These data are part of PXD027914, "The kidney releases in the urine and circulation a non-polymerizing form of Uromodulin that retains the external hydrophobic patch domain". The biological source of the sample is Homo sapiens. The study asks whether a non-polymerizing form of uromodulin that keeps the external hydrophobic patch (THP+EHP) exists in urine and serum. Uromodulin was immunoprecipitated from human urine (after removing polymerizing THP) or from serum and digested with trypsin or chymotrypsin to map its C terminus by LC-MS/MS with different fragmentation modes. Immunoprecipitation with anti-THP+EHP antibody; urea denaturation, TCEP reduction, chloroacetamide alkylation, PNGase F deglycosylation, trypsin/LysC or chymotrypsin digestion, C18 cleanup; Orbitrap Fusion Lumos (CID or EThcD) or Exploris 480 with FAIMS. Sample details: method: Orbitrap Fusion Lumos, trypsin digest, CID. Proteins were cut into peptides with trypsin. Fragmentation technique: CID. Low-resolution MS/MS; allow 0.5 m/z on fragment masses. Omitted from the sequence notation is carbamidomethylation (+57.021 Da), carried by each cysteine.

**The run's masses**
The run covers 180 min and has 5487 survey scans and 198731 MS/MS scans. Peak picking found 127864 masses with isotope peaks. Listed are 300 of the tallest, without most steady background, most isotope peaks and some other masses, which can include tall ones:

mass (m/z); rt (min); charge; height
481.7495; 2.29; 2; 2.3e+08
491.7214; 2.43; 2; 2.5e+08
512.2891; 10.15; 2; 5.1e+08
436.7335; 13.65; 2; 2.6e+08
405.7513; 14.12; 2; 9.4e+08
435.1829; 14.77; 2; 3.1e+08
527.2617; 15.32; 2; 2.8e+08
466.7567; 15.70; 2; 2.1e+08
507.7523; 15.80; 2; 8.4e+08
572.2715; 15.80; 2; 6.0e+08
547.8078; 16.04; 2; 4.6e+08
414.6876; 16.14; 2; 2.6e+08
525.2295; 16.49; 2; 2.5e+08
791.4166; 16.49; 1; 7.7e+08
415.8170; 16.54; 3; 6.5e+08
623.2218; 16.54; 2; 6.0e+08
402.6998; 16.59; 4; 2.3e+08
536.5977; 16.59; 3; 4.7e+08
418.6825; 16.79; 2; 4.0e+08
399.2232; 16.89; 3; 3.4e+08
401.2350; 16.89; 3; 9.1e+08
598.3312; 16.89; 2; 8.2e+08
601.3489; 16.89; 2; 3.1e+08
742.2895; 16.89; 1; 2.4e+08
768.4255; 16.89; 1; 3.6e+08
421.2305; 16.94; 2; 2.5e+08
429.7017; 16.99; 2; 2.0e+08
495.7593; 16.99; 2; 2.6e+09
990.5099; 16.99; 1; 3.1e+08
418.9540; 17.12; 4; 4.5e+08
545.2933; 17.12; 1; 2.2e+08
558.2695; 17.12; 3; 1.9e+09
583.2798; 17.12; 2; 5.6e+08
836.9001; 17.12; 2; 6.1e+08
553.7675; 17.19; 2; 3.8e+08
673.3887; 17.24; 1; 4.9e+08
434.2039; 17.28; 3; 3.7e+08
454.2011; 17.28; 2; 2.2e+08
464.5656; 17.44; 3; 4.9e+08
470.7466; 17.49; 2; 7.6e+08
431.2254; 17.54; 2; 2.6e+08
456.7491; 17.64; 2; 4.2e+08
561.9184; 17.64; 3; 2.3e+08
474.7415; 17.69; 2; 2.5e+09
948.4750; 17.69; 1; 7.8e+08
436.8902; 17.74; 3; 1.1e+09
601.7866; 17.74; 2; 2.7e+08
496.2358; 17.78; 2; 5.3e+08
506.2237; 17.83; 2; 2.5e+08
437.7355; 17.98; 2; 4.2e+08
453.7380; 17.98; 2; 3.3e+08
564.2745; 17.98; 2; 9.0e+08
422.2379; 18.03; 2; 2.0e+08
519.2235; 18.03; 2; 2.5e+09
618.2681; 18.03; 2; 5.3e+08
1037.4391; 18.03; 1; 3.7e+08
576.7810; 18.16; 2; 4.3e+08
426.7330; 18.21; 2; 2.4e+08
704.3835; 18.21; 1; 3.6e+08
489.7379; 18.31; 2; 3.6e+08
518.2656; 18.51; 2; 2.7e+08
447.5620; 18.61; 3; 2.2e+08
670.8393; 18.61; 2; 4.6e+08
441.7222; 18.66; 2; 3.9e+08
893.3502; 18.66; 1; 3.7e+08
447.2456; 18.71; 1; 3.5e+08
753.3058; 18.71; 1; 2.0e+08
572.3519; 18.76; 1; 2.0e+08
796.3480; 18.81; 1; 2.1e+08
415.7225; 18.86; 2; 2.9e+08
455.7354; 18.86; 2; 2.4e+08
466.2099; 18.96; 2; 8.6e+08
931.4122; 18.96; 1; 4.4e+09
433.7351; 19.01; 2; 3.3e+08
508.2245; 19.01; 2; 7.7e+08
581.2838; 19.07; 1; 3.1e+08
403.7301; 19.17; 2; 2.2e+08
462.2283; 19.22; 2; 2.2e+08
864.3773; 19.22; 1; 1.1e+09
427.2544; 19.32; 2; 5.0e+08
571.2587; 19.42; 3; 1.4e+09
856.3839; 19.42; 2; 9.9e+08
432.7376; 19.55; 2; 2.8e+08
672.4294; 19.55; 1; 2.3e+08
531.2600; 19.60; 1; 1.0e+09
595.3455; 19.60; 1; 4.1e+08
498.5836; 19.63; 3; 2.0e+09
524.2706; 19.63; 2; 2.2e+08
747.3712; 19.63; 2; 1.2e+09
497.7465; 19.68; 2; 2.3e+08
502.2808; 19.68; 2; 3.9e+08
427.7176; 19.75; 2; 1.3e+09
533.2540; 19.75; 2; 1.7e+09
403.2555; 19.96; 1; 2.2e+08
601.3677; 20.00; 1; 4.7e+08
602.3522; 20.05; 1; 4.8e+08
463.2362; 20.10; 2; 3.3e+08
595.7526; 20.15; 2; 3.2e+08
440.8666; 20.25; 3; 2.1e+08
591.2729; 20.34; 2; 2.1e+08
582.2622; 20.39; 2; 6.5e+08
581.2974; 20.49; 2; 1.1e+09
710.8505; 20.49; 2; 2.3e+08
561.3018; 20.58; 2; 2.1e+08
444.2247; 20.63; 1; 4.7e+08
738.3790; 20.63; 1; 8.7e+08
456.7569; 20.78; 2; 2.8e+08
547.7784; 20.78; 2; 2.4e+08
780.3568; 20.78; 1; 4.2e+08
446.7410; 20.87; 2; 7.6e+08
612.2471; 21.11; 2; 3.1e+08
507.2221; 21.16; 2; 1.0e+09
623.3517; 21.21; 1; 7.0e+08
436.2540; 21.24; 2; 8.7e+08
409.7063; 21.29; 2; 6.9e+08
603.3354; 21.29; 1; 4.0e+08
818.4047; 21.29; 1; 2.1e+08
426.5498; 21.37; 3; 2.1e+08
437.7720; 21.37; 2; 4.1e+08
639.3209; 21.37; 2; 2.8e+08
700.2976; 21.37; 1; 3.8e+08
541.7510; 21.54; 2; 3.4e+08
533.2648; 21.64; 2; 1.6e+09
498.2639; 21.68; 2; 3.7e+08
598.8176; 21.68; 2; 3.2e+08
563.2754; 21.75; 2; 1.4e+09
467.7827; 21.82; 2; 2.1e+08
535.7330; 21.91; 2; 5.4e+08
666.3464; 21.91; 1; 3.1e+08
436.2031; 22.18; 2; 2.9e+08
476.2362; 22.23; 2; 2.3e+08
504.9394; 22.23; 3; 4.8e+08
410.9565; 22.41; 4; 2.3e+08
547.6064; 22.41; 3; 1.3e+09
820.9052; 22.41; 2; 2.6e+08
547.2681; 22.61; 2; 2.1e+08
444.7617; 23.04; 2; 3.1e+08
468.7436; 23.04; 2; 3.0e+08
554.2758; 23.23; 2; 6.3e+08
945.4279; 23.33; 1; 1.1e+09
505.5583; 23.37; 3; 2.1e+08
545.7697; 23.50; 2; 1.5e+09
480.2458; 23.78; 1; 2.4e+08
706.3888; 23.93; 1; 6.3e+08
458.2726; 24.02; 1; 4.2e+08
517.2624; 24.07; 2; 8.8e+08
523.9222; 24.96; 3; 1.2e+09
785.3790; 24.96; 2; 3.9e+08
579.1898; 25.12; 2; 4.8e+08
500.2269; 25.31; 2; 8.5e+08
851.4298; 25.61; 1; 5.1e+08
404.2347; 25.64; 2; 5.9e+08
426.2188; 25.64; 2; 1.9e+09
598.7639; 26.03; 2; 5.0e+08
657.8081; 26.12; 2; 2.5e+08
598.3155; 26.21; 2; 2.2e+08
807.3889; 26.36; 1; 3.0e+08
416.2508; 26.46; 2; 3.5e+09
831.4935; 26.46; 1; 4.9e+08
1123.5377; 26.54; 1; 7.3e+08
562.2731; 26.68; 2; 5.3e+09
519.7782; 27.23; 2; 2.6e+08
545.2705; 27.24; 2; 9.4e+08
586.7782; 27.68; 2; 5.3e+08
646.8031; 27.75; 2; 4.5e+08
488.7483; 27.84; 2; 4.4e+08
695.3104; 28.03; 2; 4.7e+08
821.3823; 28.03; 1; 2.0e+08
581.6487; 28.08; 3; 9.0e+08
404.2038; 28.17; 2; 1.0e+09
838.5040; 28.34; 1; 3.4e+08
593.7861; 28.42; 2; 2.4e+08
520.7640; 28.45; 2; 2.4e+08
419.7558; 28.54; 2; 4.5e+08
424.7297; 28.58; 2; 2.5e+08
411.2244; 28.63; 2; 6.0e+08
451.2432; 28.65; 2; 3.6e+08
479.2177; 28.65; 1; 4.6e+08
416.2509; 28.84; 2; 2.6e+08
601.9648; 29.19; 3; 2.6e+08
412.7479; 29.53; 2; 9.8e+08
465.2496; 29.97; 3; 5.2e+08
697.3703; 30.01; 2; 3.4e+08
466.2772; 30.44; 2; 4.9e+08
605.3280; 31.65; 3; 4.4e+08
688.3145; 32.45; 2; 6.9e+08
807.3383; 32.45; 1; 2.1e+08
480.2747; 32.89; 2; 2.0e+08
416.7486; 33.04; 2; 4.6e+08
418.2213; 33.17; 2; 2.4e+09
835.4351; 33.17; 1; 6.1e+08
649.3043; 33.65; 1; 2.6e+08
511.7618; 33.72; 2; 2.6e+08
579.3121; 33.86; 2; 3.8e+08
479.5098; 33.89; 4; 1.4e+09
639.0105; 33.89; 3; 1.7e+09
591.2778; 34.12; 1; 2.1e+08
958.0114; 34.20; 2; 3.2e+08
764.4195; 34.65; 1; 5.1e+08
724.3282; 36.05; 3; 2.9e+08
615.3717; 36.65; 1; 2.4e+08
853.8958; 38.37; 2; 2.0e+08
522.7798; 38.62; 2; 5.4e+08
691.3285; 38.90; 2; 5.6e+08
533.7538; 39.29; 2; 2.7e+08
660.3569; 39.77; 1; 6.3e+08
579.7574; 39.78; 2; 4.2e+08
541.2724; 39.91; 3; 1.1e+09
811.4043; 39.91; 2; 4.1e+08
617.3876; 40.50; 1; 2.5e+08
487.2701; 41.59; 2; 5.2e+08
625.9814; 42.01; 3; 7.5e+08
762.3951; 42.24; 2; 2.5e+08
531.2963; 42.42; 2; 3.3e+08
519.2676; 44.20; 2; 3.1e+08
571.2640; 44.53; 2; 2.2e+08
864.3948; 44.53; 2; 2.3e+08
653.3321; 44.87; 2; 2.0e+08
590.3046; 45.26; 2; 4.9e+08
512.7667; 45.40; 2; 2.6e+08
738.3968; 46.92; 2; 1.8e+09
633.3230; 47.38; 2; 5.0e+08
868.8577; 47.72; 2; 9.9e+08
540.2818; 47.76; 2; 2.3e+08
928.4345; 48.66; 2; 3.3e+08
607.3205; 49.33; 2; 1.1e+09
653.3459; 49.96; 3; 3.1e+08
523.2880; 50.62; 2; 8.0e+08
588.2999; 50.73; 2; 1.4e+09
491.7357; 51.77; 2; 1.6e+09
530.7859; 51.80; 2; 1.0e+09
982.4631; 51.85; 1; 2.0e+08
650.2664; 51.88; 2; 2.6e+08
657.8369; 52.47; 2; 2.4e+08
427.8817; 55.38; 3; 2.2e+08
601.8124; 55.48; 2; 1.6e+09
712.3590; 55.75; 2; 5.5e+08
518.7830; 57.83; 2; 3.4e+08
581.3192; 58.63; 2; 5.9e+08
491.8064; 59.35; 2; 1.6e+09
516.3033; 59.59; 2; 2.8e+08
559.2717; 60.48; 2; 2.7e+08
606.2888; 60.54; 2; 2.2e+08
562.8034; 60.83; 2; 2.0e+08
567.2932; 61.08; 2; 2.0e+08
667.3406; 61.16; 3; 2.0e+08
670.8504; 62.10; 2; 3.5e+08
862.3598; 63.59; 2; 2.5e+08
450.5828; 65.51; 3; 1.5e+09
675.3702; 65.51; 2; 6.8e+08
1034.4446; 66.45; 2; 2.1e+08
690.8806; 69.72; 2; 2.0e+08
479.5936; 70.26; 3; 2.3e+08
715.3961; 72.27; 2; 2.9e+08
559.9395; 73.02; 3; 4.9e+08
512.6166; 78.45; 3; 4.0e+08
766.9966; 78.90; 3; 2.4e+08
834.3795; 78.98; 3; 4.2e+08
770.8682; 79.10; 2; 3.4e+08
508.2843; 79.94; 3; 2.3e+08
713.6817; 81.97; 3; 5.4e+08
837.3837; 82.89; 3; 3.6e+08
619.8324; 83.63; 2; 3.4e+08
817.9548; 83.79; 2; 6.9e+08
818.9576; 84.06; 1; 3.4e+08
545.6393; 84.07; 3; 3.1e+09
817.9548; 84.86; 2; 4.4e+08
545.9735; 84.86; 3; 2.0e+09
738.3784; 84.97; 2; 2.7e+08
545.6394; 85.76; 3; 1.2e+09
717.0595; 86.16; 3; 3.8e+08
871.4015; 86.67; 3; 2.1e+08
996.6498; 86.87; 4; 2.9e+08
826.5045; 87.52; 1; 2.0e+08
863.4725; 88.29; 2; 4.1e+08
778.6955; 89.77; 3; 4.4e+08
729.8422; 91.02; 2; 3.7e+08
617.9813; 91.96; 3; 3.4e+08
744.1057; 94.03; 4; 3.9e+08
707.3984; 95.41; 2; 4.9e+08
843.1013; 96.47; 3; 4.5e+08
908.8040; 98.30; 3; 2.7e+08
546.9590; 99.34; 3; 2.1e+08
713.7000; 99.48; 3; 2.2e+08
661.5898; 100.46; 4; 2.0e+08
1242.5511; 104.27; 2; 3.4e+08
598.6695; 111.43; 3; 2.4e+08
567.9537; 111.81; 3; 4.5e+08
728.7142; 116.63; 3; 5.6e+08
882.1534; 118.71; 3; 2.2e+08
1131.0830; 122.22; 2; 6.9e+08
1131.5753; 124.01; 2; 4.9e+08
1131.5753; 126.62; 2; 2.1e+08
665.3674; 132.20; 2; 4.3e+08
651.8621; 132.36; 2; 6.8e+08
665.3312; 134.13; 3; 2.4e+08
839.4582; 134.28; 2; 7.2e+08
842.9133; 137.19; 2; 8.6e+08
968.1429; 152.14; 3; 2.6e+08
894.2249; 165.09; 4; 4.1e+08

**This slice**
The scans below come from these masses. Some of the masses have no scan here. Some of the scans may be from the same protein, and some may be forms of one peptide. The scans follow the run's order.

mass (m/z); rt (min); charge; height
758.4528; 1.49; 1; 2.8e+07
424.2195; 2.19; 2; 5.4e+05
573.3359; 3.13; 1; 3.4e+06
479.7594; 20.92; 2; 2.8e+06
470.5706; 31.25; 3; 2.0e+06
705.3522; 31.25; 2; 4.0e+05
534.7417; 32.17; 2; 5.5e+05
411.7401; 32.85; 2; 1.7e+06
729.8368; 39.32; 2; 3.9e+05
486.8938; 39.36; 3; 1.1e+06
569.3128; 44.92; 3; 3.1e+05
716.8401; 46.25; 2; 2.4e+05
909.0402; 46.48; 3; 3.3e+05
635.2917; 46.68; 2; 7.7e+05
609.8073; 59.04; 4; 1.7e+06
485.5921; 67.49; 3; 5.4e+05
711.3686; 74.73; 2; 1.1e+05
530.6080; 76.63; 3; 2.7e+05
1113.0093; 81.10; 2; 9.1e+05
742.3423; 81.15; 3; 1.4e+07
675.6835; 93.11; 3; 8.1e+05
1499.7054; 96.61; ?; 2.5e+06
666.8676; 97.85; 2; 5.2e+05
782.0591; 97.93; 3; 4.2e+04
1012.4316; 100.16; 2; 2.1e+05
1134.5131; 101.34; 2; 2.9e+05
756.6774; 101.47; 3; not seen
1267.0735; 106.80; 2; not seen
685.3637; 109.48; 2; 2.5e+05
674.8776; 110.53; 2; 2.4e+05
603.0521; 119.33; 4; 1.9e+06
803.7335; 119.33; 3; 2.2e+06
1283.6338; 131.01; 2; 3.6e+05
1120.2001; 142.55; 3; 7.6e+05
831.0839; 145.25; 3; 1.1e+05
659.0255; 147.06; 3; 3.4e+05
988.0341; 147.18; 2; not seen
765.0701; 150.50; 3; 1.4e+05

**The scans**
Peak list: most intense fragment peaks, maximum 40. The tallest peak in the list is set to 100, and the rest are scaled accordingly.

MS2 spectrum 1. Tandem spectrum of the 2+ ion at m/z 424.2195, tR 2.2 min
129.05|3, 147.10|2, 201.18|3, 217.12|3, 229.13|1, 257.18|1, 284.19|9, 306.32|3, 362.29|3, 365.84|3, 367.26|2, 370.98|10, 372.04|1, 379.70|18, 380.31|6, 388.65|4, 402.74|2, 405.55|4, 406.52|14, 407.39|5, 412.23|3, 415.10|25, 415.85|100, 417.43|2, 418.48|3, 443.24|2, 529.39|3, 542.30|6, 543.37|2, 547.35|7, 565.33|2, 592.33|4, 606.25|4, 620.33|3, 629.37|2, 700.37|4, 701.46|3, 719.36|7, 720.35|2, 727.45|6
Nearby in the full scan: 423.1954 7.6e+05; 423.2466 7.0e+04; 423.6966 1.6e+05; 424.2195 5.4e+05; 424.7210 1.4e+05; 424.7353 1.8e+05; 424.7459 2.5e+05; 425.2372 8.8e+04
Possible peptides:
- KLYHSEA [0.99]
Explained peaks: 606.25 = y(5), 719.36 = y(6), 542.30 = b(4), 629.37 = b(5), 379.70 = b(6)²⁺, 201.18 = y(2)-H2O, 415.10 = p-H2O²⁺, 543.37 = b(4)+i, 720.35 = y(6)+i

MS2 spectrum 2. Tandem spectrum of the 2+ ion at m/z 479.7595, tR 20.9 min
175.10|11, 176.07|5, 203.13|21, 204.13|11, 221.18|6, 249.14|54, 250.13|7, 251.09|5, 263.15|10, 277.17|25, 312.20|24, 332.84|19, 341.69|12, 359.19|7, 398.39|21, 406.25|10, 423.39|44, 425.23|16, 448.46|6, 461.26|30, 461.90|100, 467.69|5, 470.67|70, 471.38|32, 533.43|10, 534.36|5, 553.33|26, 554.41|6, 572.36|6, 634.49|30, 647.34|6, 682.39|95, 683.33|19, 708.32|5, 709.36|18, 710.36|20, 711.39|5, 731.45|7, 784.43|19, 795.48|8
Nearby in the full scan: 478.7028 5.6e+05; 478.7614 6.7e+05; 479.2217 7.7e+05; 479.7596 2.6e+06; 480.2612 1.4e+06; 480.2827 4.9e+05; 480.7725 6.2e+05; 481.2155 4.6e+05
Possible peptides:
- YLEQIHR [0.99]
Explained peaks: 175.10 = y(1), 312.20 = y(2), 425.23 = y(3), 553.33 = y(4), 682.39 = y(5), 341.69 = y(5)²⁺, 795.48 = y(6), 398.39 = y(6)²⁺, 277.17 = b(2), 406.25 = b(3), 647.34 = b(5), 784.43 = b(6), 332.84 = y(5)-H2O²⁺, 249.14 = a(2), 470.67 = p-H2O²⁺, 554.41 = y(4)+i, 683.33 = y(5)+i

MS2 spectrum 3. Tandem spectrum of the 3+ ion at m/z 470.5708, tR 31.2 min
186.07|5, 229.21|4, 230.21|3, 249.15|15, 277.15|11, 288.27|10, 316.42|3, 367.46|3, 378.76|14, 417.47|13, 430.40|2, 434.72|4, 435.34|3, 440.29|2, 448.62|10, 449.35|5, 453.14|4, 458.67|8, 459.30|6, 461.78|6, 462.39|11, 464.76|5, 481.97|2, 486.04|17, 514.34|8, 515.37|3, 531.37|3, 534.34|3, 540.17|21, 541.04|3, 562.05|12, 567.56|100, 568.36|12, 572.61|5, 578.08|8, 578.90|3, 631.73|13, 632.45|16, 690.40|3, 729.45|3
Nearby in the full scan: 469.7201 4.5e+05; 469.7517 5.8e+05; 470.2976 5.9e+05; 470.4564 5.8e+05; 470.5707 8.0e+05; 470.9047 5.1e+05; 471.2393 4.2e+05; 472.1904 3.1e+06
Possible peptides:
- FEYHRYPELR [0.99]
Explained peaks: 288.27 = y(2), 514.34 = y(4), 486.04 = y(7)²⁺, 567.56 = y(8)²⁺, 378.76 = y(8)³⁺, 631.73 = y(9)²⁺, 277.15 = b(2), 440.29 = b(3), 367.46 = b(5)²⁺, 448.62 = b(6)²⁺, 562.05 = b(8)²⁺, 249.15 = a(2), 417.47 = y(6)²⁺ or y(3), 515.37 = y(4)+i

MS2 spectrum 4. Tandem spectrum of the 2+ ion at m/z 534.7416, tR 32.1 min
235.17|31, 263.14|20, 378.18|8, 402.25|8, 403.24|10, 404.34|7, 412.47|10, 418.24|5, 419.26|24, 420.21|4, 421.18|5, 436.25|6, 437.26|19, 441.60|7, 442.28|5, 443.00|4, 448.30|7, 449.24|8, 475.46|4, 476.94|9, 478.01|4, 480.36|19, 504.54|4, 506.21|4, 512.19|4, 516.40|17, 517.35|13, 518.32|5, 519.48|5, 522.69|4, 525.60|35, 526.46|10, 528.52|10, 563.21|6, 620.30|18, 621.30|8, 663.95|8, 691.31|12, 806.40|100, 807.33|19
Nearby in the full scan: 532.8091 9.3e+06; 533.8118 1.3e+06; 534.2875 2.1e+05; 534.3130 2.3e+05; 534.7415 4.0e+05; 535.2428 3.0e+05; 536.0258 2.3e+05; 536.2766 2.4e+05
Possible peptides:
- YVDAGDSWR [0.99]
Explained peaks: 448.30 = y(3), 563.21 = y(4), 620.30 = y(5), 691.31 = y(6), 806.40 = y(7), 263.14 = b(2), 378.18 = b(3), 449.24 = b(4), 506.21 = b(5), 621.30 = b(6), 235.17 = a(2), 525.60 = p-H2O²⁺, 807.33 = y(7)+i

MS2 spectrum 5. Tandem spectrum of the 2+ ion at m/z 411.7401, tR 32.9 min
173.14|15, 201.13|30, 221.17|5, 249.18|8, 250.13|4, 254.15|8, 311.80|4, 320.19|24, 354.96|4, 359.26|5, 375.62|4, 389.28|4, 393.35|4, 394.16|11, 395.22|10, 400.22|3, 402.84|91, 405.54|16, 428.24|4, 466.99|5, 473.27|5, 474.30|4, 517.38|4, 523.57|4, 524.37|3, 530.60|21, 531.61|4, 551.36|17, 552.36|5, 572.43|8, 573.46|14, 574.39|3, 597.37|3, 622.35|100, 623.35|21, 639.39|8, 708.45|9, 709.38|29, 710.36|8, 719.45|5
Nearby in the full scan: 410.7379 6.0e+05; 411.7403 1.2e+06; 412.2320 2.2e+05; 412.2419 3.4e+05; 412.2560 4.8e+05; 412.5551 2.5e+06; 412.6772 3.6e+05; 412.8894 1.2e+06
Possible peptides:
- LSAGVFTK [0.95]
Explained peaks: 395.22 = y(3), 551.36 = y(5), 622.35 = y(6), 311.80 = y(6)²⁺, 709.38 = y(7), 201.13 = b(2), 428.24 = b(5), 254.15 = b(3)-H2O, 173.14 = a(2), 400.22 = a(5), 402.84 = p-H2O²⁺, 552.36 = y(5)+i, 623.35 = y(6)+i, 710.36 = y(7)+i

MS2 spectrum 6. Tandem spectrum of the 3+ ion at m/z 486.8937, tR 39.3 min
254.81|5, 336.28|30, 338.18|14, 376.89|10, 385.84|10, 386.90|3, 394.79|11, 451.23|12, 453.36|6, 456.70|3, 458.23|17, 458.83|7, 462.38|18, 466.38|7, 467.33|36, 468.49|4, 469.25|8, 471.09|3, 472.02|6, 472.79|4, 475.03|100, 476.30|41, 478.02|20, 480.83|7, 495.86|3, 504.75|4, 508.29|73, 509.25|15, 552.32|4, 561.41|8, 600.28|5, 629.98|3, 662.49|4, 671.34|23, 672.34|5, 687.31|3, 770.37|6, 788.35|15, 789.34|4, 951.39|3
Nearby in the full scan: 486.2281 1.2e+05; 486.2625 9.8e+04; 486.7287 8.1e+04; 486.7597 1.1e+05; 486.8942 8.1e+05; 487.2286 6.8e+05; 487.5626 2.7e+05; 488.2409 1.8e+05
Possible peptides:
- FDHAESTYGLYR [0.99]
Explained peaks: 338.18 = y(2), 451.23 = y(3), 508.29 = y(4), 254.81 = y(4)²⁺, 671.34 = y(5), 336.28 = y(5)²⁺, 471.09 = b(4), 600.28 = b(5), 687.31 = b(6), 788.35 = b(7), 394.79 = b(7)²⁺, 951.39 = b(8), 476.30 = b(8)²⁺, 504.75 = b(9)²⁺, 561.41 = b(10)²⁺, 770.37 = b(7)-H2O, 385.84 = b(7)-H2O²⁺, 467.33 = b(8)-H2O²⁺, 495.86 = b(9)-H2O²⁺, 552.32 = b(10)-H2O²⁺, 509.25 = y(4)+i, 672.34 = y(5)+i, 789.34 = b(7)+i

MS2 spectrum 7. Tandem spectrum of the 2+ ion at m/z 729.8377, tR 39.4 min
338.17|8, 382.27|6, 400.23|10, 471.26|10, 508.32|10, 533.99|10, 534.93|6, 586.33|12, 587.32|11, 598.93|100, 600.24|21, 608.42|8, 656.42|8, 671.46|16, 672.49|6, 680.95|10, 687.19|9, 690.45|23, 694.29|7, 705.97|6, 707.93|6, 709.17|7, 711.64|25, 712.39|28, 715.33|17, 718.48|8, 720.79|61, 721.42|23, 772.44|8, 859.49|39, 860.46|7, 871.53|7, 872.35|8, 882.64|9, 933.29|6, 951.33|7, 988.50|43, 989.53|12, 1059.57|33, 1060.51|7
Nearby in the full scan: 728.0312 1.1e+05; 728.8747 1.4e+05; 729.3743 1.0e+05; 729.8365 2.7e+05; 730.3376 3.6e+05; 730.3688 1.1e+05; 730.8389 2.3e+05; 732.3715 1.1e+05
Same neutral mass as scan 6, at another charge and at about the same time. Shared peaks include that scan's b(4), b(5), b(6), b(8), y(2), y(4) and y(5).
Possible peptides:
- FDHAESTYGLYR [0.99]
Explained peaks: 338.17 = y(2), 508.32 = y(4), 671.46 = y(5), 772.44 = y(6), 859.49 = y(7), 988.50 = y(8), 1059.57 = y(9), 598.93 = y(10)²⁺, 656.42 = y(11)²⁺, 400.23 = b(3), 471.26 = b(4), 600.24 = b(5), 687.19 = b(6), 951.33 = b(8), 382.27 = b(3)-H2O, 933.29 = b(8)-H2O, 720.79 = p-H2O²⁺, 672.49 = y(5)+i, 860.46 = y(7)+i, 989.53 = y(8)+i, 1060.51 = y(9)+i

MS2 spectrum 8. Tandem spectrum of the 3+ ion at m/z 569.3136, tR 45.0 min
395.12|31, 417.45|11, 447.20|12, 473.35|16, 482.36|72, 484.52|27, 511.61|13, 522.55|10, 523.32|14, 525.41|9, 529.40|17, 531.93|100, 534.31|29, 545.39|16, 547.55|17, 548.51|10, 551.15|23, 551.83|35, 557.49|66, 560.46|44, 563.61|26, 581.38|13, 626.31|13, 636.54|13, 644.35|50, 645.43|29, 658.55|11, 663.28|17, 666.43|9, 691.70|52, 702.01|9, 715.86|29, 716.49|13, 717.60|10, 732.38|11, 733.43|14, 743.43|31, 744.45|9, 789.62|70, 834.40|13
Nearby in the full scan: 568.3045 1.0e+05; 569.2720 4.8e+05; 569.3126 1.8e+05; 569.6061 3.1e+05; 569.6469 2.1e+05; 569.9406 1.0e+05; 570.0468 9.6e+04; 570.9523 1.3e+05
Possible peptides:
- KFDVNQLQN[Deamidated]TTIKR [0.60]
- KFDVN[Deamidated]QLQNTTIKR [0.20]
- KFDVNQ[Deamidated]LQNTTIKR [0.15]
Same sequence; the site is what is uncertain.
Explained peaks (best match): 733.43 = y(6), 551.83 = y(9)²⁺, 658.55 = y(11)²⁺, 715.86 = y(12)²⁺, 789.62 = y(13)²⁺, 732.38 = b(6), 563.61 = p-H2O³⁺

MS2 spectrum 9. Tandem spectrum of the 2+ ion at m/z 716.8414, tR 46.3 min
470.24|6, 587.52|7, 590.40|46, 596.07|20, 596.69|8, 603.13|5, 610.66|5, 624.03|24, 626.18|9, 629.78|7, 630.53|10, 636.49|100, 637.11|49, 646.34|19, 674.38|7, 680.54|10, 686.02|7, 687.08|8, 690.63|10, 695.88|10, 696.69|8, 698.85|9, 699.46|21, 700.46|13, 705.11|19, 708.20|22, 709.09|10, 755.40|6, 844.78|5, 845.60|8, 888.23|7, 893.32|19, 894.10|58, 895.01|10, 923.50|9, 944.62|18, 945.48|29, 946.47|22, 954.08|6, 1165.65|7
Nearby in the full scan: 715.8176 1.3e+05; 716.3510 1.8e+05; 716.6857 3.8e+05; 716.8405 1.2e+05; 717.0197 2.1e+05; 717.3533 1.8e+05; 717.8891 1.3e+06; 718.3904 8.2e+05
Possible peptides:
- LDGTTPVCEDIGR [0.60]
Explained peaks: 945.48 = y(8), 603.13 = y(11)²⁺, 470.24 = b(5)-H2O, 946.47 = y(8)+i

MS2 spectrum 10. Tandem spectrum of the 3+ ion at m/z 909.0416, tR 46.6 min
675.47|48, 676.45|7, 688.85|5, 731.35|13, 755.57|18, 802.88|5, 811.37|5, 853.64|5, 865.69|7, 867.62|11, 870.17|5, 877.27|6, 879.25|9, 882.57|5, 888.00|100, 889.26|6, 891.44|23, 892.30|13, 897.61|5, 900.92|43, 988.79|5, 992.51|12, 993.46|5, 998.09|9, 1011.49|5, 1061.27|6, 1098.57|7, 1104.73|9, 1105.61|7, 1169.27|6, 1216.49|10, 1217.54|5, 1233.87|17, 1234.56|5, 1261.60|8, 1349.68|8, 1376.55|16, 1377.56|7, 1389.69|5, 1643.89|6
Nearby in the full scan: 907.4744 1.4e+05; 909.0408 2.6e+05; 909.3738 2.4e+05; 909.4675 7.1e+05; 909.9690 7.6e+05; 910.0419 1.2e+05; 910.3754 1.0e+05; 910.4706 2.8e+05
Possible peptides:
- CVEESGSAHCVCPM[Oxidation]LTCPEAN[Deamidated]ATK [0.80]
Explained peaks: 891.44 = y(8), 992.51 = y(9), 1349.68 = y(12), 675.47 = y(12)²⁺, 755.57 = y(13)²⁺, 1061.27 = y(19)²⁺, 1104.73 = y(20)²⁺, 1169.27 = y(21)²⁺, 1233.87 = y(22)²⁺, 1216.49 = b(11), 1376.55 = b(12), 867.62 = b(15)²⁺, 998.09 = b(17)²⁺, 1234.56 = y(11)-H2O, 731.35 = y(7) or b(7)-H2O, 892.30 = y(8)+i, 993.46 = y(9)+i, 1217.54 = b(11)+i, 1377.56 = b(12)+i

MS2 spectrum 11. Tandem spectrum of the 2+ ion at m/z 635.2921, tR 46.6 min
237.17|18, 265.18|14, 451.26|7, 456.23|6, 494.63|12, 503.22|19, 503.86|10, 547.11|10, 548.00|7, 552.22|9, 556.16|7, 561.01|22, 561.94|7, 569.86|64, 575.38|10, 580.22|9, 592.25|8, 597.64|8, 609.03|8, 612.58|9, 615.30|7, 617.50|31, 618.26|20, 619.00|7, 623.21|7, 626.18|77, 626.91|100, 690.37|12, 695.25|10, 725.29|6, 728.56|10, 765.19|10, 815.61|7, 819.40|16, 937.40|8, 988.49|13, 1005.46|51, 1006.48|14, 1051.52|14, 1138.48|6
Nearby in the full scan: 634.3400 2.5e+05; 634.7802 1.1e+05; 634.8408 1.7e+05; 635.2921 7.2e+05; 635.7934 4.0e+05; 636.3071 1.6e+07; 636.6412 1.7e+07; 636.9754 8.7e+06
Possible peptides:
- TYWEDNKNSL [0.99]
Explained peaks: 575.38 = y(5), 690.37 = y(6), 819.40 = y(7), 1005.46 = y(8), 503.22 = y(8)²⁺, 265.18 = b(2), 451.26 = b(3), 580.22 = b(4), 695.25 = b(5), 937.40 = b(7), 1051.52 = b(8), 1138.48 = b(9), 569.86 = b(9)²⁺, 988.49 = y(8)-NH3, 237.17 = a(2), 552.22 = a(4), 626.18 = p-H2O²⁺, 1006.48 = y(8)+i

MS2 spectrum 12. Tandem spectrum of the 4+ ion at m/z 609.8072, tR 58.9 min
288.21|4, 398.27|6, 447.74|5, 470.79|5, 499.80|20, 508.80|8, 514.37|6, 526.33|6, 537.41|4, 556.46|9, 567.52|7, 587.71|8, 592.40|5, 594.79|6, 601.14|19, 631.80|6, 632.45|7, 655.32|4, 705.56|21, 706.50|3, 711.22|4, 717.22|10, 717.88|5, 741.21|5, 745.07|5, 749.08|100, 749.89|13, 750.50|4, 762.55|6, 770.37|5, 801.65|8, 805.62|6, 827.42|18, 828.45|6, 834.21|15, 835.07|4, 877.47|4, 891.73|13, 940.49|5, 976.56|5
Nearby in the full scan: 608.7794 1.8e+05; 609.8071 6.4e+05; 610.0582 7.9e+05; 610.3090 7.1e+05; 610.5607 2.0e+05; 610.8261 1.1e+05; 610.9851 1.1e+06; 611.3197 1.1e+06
Possible peptides:
- RLQQEDGISFEYHRYPELR [0.99]
Explained peaks: 288.21 = y(2), 705.56 = y(10)²⁺, 749.08 = y(11)²⁺, 499.80 = y(11)³⁺, 805.62 = y(12)²⁺, 834.21 = y(13)²⁺, 556.46 = y(13)³⁺, 891.73 = y(14)²⁺, 398.27 = b(3), 526.33 = b(4), 655.32 = b(5), 770.37 = b(6), 827.42 = b(7), 940.49 = b(8), 717.22 = b(17)³⁺ or y(17)-H2O³⁺, 828.45 = b(7)+i

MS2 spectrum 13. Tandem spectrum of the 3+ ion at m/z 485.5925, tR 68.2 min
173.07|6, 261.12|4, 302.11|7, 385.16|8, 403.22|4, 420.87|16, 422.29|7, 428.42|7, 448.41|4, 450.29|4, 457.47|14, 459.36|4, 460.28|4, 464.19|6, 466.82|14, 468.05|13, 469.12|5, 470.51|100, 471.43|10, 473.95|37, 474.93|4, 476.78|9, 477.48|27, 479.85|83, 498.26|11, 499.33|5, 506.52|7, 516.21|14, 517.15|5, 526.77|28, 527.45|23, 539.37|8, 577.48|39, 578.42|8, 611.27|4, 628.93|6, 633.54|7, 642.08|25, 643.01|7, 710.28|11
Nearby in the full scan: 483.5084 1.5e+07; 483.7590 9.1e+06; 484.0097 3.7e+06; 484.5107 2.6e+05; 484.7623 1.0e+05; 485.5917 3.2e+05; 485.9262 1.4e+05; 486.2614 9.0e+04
Possible peptides:
- GN[Deamidated]ETIVNLIHSTR [0.80]
Explained peaks: 420.87 = y(7)²⁺, 470.51 = y(8)²⁺, 526.77 = y(9)²⁺, 577.48 = y(10)²⁺, 642.08 = y(11)²⁺, 466.82 = y(12)³⁺, 173.07 = b(2), 302.11 = b(3), 403.22 = b(4), 516.21 = b(5), 498.26 = b(5)-H2O, 479.85 = p-H2O³⁺, 499.33 = b(5)-H2O+i, 517.15 = b(5)+i

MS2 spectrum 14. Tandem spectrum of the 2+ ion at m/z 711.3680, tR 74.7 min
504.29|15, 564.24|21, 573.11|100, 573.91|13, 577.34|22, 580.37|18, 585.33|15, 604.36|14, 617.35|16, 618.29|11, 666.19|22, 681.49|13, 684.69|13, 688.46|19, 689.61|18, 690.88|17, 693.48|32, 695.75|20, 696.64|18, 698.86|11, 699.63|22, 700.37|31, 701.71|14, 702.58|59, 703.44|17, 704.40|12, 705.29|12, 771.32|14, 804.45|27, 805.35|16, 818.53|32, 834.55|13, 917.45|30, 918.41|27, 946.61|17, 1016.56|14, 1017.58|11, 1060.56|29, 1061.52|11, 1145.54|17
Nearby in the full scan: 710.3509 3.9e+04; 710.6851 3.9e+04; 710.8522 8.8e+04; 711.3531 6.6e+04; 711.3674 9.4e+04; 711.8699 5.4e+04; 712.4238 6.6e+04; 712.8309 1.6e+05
Possible peptides:
- FDVNQLQN[Deamidated]TTIK [0.90]
Explained peaks: 577.34 = y(5), 818.53 = y(7), 946.61 = y(8), 1060.56 = y(9), 580.37 = y(10)²⁺, 604.36 = b(5), 700.37 = b(6)-NH3, 1145.54 = b(10)-NH3, 702.58 = p-H2O²⁺

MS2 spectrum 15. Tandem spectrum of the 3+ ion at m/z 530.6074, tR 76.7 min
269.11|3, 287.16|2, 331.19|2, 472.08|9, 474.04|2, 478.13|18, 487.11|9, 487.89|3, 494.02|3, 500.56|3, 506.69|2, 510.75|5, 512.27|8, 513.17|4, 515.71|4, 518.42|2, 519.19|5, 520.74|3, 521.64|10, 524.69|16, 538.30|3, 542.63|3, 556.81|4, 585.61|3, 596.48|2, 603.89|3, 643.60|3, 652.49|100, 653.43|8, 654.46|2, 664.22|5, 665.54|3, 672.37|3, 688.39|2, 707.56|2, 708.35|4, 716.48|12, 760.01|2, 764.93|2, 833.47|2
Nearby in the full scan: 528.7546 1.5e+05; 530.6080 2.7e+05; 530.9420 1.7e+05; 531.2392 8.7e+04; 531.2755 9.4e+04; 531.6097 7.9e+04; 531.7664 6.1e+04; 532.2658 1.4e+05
Possible peptides:
- ASQPGELKDWFVGR [0.99]
Explained peaks: 331.19 = y(3), 664.22 = y(5), 510.75 = y(8)²⁺, 603.89 = y(10)²⁺, 652.49 = y(11)²⁺, 716.48 = y(12)²⁺, 760.01 = y(13)²⁺, 287.16 = b(3), 556.81 = b(10)²⁺, 472.08 = y(12)-H2O³⁺, 269.11 = b(3)-H2O, 478.13 = y(4) or y(12)³⁺, 524.69 = p-H2O³⁺

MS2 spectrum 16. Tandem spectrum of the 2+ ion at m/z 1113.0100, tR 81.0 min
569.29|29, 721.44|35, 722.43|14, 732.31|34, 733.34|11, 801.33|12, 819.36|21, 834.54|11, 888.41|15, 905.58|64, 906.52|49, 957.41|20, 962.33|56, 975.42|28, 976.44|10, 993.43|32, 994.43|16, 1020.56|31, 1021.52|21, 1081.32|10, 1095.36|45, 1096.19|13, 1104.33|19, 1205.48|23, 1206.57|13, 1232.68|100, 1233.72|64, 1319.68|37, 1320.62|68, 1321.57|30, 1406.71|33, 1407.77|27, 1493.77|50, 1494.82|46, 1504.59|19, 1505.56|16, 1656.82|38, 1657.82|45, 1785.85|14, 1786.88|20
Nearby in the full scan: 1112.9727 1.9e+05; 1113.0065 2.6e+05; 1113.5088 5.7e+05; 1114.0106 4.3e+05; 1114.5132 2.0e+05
Possible peptides:
- SGSAHEYSSSPDDAIFQSLAR [0.99]
Explained peaks: 721.44 = y(6), 834.54 = y(7), 905.58 = y(8), 1020.56 = y(9), 1232.68 = y(11), 1319.68 = y(12), 1406.71 = y(13), 1493.77 = y(14), 1656.82 = y(15), 1785.85 = y(16), 962.33 = y(17)²⁺, 569.29 = b(6), 732.31 = b(7), 819.36 = b(8), 993.43 = b(10), 1205.48 = b(12), 1320.62 = b(13), 1504.59 = b(15), 801.33 = b(8)-H2O, 888.41 = b(9)-H2O, 975.42 = b(10)-H2O, 1104.33 = p-H2O²⁺, 722.43 = y(6)+i, 733.34 = b(7)+i, 976.44 = b(10)-H2O+i, 994.43 = b(10)+i, 1021.52 = y(9)+i, 1206.57 = b(12)+i, 1233.72 = y(11)+i, 1321.57 = b(13)+i, 1407.77 = y(13)+i, 1494.82 = y(14)+i, 1505.56 = b(15)+i, 1657.82 = y(15)+i

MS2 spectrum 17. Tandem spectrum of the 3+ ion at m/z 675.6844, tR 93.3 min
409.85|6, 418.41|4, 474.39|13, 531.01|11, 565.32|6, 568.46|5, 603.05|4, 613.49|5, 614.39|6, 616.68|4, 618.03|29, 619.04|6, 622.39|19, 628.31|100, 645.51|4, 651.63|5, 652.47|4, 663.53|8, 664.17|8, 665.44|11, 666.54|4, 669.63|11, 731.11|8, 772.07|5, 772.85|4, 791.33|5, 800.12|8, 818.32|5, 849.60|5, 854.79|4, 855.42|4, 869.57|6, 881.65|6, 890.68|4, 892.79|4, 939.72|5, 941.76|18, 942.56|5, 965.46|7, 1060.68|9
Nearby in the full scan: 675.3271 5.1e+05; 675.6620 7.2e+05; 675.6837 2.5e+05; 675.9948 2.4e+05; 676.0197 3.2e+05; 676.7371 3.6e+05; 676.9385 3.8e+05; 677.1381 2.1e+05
Possible peptides:
- HLN[Deamidated]ASNPTEPATIIFTAAR [0.40]
- HLNASN[Deamidated]PTEPATIIFTAAR [0.30]
Same sequence; the site is what is uncertain.
Explained peaks (best match): 418.41 = y(4), 565.32 = y(5), 1060.68 = y(10), 531.01 = y(10)²⁺, 965.46 = b(9), 618.03 = b(12)²⁺, 731.11 = b(14)²⁺, 890.68 = b(17)²⁺, 818.32 = b(8)-H2O, 474.39 = b(9)-H2O²⁺, 665.44 = b(13)-H2O²⁺, 669.63 = p-H2O³⁺

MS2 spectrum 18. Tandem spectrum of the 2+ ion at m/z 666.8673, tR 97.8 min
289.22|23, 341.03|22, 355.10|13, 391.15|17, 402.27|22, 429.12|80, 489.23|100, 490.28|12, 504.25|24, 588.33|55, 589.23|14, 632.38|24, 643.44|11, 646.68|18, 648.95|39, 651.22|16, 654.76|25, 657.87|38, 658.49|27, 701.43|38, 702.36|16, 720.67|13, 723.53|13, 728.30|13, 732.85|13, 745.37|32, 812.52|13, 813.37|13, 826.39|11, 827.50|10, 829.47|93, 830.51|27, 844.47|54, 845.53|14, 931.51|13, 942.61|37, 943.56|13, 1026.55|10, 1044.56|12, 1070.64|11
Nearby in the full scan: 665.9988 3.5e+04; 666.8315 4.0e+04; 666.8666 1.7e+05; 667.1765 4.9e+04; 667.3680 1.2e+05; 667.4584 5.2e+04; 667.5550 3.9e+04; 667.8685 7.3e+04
Possible peptides:
- FDGAIQLVSLGGR [0.99]
Explained peaks: 289.22 = y(3), 402.27 = y(4), 489.23 = y(5), 588.33 = y(6), 701.43 = y(7), 829.47 = y(8), 942.61 = y(9), 1070.64 = y(11), 391.15 = b(4), 504.25 = b(5), 632.38 = b(6), 745.37 = b(7), 844.47 = b(8), 931.51 = b(9), 1044.56 = b(10), 728.30 = b(7)-NH3, 826.39 = b(8)-H2O, 1026.55 = b(10)-H2O, 657.87 = p-H2O²⁺, 490.28 = y(5)+i, 589.23 = y(6)+i, 702.36 = y(7)+i, 830.51 = y(8)+i, 845.53 = b(8)+i, 943.56 = y(9)+i

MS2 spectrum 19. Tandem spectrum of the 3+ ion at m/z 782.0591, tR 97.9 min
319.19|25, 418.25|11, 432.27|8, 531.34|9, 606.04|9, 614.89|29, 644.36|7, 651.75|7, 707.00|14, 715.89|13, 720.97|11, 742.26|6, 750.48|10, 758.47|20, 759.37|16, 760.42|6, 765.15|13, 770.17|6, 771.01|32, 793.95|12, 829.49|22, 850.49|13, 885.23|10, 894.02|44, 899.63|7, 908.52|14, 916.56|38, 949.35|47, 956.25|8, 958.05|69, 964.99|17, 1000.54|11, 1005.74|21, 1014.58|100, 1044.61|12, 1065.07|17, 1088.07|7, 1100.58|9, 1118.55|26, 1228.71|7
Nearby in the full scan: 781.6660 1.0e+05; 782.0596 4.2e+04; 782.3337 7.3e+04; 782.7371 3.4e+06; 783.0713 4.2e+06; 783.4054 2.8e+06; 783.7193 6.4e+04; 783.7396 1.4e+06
Possible peptides: unassigned

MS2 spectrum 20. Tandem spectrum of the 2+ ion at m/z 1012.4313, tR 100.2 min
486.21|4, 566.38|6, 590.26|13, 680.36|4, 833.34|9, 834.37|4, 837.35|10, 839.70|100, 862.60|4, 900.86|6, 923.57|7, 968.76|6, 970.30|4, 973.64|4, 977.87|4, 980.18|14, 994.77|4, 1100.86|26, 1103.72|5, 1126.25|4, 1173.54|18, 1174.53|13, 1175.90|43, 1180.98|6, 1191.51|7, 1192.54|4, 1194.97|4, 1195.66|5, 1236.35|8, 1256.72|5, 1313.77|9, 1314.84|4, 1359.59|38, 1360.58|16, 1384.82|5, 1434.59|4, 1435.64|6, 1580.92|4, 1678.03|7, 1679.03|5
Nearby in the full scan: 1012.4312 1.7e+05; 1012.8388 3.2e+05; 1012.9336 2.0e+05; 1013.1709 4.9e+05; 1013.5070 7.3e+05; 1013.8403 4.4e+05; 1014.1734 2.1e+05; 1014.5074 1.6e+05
Possible peptides:
- [Carbamyl]-DVDIDSYPDEELPCSAR [0.35]
Explained peaks: 590.26 = y(5), 1173.54 = y(10), 486.21 = b(4), 1434.59 = b(12), 833.34 = b(7)-H2O, 834.37 = b(7)-H2O+i

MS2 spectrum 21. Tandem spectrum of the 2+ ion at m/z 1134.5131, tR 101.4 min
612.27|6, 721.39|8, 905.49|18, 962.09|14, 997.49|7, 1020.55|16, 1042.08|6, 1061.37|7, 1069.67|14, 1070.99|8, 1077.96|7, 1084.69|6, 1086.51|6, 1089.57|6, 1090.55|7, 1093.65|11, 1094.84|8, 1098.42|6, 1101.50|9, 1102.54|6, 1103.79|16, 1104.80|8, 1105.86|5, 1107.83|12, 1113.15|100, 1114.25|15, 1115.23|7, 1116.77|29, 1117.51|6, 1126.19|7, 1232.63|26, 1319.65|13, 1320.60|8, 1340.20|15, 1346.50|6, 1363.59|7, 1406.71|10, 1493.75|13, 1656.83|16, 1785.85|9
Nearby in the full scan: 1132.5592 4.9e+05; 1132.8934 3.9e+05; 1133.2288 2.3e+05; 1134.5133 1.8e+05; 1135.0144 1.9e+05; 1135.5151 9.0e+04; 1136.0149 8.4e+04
Compared with scan 16, this peptide measures about 43.01 Da heavier. Recurring here: that scan's y(9), y(11), y(12), y(13), y(14), y(15), y(16) and y(17)²⁺. Moved by the same mass: scan 16's b(6) to 612.27, b(13) to 1363.59.
Possible peptides:
- [Carbamyl]-SGSAHEYSSSPDDAIFQSLAR [0.85]
Explained peaks: 721.39 = y(6), 905.49 = y(8), 1020.55 = y(9), 1232.63 = y(11), 1319.65 = y(12), 1406.71 = y(13), 1493.75 = y(14), 1656.83 = y(15), 1785.85 = y(16), 962.09 = y(17)²⁺, 997.49 = y(18)²⁺, 1069.67 = y(20)²⁺, 612.27 = b(6), 1363.59 = b(13), 1117.51 = y(10)-H2O, 1346.50 = b(13)-NH3, 1320.60 = y(12)+i

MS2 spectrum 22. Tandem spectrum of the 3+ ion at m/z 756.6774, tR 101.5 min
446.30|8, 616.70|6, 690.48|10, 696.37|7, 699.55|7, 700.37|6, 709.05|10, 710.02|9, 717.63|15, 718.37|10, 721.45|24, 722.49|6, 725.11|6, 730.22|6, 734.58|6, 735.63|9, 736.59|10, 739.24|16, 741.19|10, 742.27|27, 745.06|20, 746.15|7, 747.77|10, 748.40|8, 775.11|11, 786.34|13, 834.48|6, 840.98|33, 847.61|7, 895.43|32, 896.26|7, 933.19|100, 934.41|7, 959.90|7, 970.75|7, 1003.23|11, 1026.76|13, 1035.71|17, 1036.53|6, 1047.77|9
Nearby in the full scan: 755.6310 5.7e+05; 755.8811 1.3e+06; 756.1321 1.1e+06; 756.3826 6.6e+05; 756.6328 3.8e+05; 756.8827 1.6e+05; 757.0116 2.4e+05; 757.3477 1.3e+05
Possible peptides:
- [Carbamyl]-SGSAHEYSSSPDDAIFQSLAR [0.30]
Explained peaks: 446.30 = y(4), 721.45 = y(6), 834.48 = y(7), 747.77 = y(14)²⁺, 717.63 = b(14)²⁺, 1047.77 = b(20)²⁺, 709.05 = b(14)-H2O²⁺, 722.49 = y(6)+i

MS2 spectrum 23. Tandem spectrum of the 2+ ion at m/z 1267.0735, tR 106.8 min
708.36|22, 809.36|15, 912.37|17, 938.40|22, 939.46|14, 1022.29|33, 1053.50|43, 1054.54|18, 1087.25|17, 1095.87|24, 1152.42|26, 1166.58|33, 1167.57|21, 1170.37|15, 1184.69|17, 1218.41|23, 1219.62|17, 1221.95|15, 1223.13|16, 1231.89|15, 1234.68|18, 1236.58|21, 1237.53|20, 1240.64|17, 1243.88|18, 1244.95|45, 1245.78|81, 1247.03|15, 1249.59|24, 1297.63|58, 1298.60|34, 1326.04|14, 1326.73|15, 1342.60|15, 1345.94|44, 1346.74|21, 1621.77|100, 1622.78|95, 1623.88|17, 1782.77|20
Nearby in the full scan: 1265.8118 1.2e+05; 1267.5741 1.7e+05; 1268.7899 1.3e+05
Possible peptides:
- TELFSSSCPGGIMLN[Deamidated]ETGQGYQR [0.90]
Explained peaks: 708.36 = y(6), 809.36 = y(7), 938.40 = y(8), 1053.50 = y(9), 1166.58 = y(10), 1297.63 = y(11), 1621.77 = y(15), 1022.29 = y(19)²⁺, 912.37 = b(8), 1236.58 = b(12), 939.46 = y(8)+i, 1054.54 = y(9)+i, 1167.57 = y(10)+i, 1237.53 = b(12)+i, 1298.60 = y(11)+i, 1622.78 = y(15)+i

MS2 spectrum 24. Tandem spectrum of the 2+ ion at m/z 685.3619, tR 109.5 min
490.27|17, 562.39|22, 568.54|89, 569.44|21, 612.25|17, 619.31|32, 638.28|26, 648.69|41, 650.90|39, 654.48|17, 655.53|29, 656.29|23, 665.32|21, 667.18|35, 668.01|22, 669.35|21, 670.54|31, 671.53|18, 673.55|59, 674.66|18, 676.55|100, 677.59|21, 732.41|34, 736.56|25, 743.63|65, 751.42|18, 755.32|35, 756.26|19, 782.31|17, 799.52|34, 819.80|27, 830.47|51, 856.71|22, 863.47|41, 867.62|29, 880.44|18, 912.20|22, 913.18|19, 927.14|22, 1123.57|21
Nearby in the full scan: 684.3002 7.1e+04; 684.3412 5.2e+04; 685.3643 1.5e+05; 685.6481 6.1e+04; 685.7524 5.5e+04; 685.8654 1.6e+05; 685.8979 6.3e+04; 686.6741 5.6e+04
Possible peptides:
- FVFLMIEQNTK [0.99]
Explained peaks: 490.27 = y(4), 619.31 = y(5), 732.41 = y(6), 863.47 = y(7), 1123.57 = y(9), 562.39 = y(9)²⁺, 638.28 = b(5), 751.42 = b(6), 880.44 = b(7), 676.55 = p-H2O²⁺

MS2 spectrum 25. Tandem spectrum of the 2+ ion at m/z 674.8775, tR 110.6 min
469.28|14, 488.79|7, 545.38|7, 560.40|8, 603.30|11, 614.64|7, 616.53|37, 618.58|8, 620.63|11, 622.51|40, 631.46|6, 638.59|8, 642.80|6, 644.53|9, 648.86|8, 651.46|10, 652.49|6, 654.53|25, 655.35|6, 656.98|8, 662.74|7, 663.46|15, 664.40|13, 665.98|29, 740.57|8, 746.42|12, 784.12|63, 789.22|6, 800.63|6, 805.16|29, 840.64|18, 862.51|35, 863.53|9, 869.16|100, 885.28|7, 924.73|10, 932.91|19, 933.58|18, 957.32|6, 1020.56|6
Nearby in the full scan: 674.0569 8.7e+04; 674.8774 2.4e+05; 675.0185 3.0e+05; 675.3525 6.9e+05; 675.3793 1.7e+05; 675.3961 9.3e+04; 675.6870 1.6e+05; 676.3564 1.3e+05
Possible peptides:
- [Carbamyl]-LTASAPGYLAITK [0.30]
Explained peaks: 545.38 = y(5), 862.51 = y(8), 933.58 = y(9), 1020.56 = y(10), 469.28 = b(5)-H2O, 665.98 = p-H2O²⁺, 863.53 = y(8)+i

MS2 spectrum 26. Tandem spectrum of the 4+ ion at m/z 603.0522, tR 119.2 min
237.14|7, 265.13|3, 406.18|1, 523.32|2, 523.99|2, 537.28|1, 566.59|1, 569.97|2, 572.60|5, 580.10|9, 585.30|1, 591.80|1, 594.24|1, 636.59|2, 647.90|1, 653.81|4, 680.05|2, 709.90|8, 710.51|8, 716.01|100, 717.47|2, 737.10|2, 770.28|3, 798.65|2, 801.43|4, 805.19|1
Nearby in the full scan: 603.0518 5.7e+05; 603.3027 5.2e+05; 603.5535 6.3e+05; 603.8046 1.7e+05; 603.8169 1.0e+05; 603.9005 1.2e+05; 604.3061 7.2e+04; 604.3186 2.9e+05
Possible peptides:
- TYWEDNKNSLISYLEQIHR [0.99]
Explained peaks: 523.32 = y(8)²⁺, 636.59 = y(10)²⁺, 801.43 = y(13)²⁺, 572.60 = y(14)³⁺, 653.81 = y(16)³⁺, 716.01 = y(17)³⁺, 770.28 = y(18)³⁺, 265.13 = b(2), 237.14 = a(2), 580.10 = y(9)²⁺ or b(4)

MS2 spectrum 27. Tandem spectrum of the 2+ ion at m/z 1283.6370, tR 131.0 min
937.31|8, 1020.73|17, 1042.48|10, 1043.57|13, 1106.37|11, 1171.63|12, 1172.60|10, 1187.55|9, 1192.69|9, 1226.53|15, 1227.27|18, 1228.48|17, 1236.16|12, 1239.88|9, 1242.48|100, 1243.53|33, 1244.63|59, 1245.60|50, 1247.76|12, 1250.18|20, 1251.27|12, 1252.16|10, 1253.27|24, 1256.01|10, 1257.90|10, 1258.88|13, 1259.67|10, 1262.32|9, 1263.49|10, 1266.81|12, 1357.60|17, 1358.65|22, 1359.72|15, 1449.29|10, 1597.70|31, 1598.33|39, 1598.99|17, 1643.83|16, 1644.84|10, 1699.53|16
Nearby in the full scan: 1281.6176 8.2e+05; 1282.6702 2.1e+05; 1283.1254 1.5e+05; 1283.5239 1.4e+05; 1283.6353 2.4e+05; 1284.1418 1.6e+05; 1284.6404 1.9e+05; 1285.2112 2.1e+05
Possible peptides:
- DLQGNPIAN[Deamidated]ATISVEGIDHDVTSAK [0.15]
- DLQGN[Deamidated]PIANATISVEGIDHDVTSAK [0.10]
- DLQ[Deamidated]GNPIANATISVEGIDHDVTSAK [0.05]
Same sequence; the site is what is uncertain.
Explained peaks (best match): 1042.48 = y(10), 1171.63 = y(11), 1357.60 = y(13), 1192.69 = b(12)-NH3, 1172.60 = y(11)+i

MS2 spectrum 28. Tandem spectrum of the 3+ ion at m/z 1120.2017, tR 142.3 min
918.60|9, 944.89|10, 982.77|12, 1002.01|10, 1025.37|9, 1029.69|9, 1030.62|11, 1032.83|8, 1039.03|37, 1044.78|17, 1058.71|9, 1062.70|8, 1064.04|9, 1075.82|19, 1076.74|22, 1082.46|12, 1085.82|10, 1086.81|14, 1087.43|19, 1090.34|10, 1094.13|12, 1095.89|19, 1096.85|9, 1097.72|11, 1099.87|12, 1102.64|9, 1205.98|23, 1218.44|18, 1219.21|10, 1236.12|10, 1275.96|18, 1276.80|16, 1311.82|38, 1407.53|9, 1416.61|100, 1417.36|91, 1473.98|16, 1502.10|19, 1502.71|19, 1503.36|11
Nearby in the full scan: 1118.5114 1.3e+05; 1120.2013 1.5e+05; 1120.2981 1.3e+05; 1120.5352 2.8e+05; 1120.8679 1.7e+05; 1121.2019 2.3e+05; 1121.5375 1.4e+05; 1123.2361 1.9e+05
Possible peptides:
- DLQGNPIAN[Deamidated]ATISVEGIDHDVTSAKDGDYWR [0.35]
Explained peaks: 1075.82 = y(19)²⁺, 1218.44 = y(22)²⁺, 1275.96 = y(23)²⁺, 1416.61 = y(26)²⁺, 1502.10 = y(28)²⁺, 982.77 = y(17)²⁺ or y(27)³⁺

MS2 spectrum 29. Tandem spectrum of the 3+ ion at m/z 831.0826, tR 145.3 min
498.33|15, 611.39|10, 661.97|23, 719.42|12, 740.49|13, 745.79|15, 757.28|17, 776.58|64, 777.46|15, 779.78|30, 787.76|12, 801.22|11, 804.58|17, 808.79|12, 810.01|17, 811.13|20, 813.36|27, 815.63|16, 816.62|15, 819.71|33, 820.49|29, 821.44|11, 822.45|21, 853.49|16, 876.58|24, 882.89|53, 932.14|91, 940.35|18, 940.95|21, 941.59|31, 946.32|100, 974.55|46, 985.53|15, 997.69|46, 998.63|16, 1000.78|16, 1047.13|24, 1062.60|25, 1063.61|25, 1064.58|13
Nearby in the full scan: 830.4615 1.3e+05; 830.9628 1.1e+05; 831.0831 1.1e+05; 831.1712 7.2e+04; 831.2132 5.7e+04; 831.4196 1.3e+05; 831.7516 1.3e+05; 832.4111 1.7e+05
Possible peptides:
- [Carbamyl]-ELLVIELSDNPGVHEPGEPEFK [0.40]
Explained peaks: 932.14 = y(8), 661.97 = y(12)²⁺, 776.58 = y(14)²⁺, 819.71 = y(15)²⁺, 876.58 = y(16)²⁺, 940.95 = y(17)²⁺, 997.69 = y(18)²⁺, 1047.13 = y(19)²⁺, 498.33 = b(4), 611.39 = b(5), 740.49 = b(6), 853.49 = b(7), 940.35 = b(8)

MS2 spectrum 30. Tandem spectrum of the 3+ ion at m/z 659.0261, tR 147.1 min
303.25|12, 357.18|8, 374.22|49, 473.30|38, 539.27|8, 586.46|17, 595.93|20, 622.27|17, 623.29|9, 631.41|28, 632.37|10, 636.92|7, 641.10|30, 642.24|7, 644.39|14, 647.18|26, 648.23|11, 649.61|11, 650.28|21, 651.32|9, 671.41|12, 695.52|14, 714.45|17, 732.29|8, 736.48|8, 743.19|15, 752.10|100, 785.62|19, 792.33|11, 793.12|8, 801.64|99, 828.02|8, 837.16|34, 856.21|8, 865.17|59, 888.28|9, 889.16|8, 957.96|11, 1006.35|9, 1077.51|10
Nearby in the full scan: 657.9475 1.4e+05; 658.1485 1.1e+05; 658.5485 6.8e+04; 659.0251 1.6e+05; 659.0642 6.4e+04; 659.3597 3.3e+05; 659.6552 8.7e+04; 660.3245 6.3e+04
Possible peptides:
- VFSSSQELGAALAQLVAQR [0.99]
Explained peaks: 303.25 = y(2), 374.22 = y(3), 473.30 = y(4), 586.46 = y(5), 714.45 = y(6), 785.62 = y(7), 865.17 = y(17)²⁺, 1077.51 = b(11), 539.27 = b(11)²⁺, 595.93 = b(12)²⁺, 631.41 = b(13)²⁺, 695.52 = b(14)²⁺, 752.10 = b(15)²⁺, 801.64 = b(16)²⁺, 837.16 = b(17)²⁺, 357.18 = y(3)-NH3, 856.21 = y(17)-H2O²⁺, 828.02 = b(17)-H2O²⁺

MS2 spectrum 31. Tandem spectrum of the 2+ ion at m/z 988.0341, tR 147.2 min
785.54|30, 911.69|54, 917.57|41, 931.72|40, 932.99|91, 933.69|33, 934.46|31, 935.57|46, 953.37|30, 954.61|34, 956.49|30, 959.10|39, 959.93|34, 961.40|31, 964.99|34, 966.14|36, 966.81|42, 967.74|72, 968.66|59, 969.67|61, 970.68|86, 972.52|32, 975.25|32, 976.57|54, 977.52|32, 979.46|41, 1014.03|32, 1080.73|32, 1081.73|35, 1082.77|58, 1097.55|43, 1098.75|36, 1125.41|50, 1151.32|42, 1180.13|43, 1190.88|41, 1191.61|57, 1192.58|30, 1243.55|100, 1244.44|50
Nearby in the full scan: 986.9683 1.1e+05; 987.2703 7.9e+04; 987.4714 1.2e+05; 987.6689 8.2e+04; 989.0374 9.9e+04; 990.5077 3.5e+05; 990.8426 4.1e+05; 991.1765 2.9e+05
Possible peptides: unassigned

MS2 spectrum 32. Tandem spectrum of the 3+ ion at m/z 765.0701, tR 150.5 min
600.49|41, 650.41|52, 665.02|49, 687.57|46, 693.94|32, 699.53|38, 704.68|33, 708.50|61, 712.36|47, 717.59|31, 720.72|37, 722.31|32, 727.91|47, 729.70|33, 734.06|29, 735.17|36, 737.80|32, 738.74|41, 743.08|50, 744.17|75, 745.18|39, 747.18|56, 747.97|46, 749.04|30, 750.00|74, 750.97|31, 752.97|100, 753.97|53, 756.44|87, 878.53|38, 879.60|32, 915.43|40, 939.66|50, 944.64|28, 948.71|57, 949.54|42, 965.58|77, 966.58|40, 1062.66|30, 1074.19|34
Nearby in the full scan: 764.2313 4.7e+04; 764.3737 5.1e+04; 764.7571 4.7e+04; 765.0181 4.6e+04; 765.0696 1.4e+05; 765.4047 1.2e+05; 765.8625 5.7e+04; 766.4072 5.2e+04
Possible peptides:
- IGLLDRVTN[Deamidated]DTESDINYLLK [0.35]
Explained peaks: 650.41 = y(5), 878.53 = y(7), 965.58 = y(8), 600.49 = b(11)²⁺, 665.02 = b(12)²⁺, 1074.19 = b(19)²⁺, 708.50 = b(13)²⁺ or y(18)³⁺, 966.58 = y(8)+i

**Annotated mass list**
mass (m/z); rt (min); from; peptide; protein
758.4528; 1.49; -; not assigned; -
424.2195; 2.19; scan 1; KLYHSEA; SERPINA1 (or a close relative)
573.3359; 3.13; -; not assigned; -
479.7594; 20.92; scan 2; YLEQIHR; CPE
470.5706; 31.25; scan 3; FEYHRYPELR; CPE
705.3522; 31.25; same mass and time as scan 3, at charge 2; FEYHRYPELR; CPE
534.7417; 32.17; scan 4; YVDAGDSWR; ACE
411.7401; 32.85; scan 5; LSAGVFTK; ALDH1A1
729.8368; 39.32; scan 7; FDHAESTYGLYR; PGLS
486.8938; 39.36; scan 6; FDHAESTYGLYR; PGLS
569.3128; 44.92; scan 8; KFDVNQLQN[Deamidated]TTIKR (site uncertain); ACE
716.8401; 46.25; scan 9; LDGTTPVCEDIGR (uncertain); UQCRC1, if the peptide is right
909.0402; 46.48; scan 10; CVEESGSAHCVCPM[Oxidation]LTCPEAN[Deamidated]ATK (uncertain); AGRN, if the peptide is right
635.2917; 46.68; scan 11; TYWEDNKNSL; CPE
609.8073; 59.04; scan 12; RLQQEDGISFEYHRYPELR; CPE
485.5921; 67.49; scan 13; GN[Deamidated]ETIVNLIHSTR (uncertain); CPE, if the peptide is right
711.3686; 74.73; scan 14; FDVNQLQN[Deamidated]TTIK; ACE
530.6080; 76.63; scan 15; ASQPGELKDWFVGR; CPE
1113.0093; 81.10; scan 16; SGSAHEYSSSPDDAIFQSLAR; CPE
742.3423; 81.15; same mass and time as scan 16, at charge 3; SGSAHEYSSSPDDAIFQSLAR; CPE
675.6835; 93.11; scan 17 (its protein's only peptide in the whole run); HLN[Deamidated]ASNPTEPATIIFTAAR (only a guess); TOR1AIP2, if the peptide is right (rests on one peptide)
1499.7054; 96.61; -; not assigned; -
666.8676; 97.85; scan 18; FDGAIQLVSLGGR; AGRN
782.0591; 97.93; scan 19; not assigned; -
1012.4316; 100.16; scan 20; [Carbamyl]-DVDIDSYPDEELPCSAR (only a guess); THBS4, if the peptide is right
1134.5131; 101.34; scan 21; [Carbamyl]-SGSAHEYSSSPDDAIFQSLAR; CPE
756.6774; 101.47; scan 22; [Carbamyl]-SGSAHEYSSSPDDAIFQSLAR (only a guess); CPE, if the peptide is right
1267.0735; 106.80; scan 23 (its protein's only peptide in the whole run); TELFSSSCPGGIMLN[Deamidated]ETGQGYQR; APOM (rests on one peptide)
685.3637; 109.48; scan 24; FVFLMIEQNTK; SERPINA1
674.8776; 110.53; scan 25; [Carbamyl]-LTASAPGYLAITK (only a guess); CPE, if the peptide is right
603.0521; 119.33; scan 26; TYWEDNKNSLISYLEQIHR; CPE
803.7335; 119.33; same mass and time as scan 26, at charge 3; TYWEDNKNSLISYLEQIHR; CPE
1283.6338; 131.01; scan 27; DLQGNPIAN[Deamidated]ATISVEGIDHDVTSAK (only a guess); CPE, if the peptide is right
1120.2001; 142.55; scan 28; DLQGNPIAN[Deamidated]ATISVEGIDHDVTSAKDGDYWR (only a guess); CPE, if the peptide is right
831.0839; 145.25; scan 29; [Carbamyl]-ELLVIELSDNPGVHEPGEPEFK (only a guess); CPE, if the peptide is right
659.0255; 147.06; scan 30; VFSSSQELGAALAQLVAQR; PGLS
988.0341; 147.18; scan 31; not assigned; -
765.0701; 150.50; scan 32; IGLLDRVTN[Deamidated]DTESDINYLLK (only a guess); ACE, if the peptide is right

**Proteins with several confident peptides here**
- Scans 1 and 24: 2 peptides of Alpha-1-antitrypsin (SERPINA1, P01009). These scans cover residues 160-166 and 394-404 of its 418 residues. 1 of the peptides could also come from a close relative.
- Scans 2, 3, 11, 12, 15, 16, 21 and 26: 7 peptides of Carboxypeptidase E (CPE, P16870). These scans cover residues 42-60, 166-179, 263-283 and 356-374 of its 476 residues. Scans 13, 22, 25, 27, 28 and 29 may belong here too.
- Scans 4, 8 and 14: 3 peptides of Angiotensin-converting enzyme (ACE, P12821). These scans cover residues 706-719 and 818-826 of its 1306 residues. Scan 32 may belong here too.
- Scans 6, 7 and 30: 2 peptides of 6-phosphogluconolactonase (PGLS, O95336). These scans cover residues 11-29 and 85-96 of its 258 residues.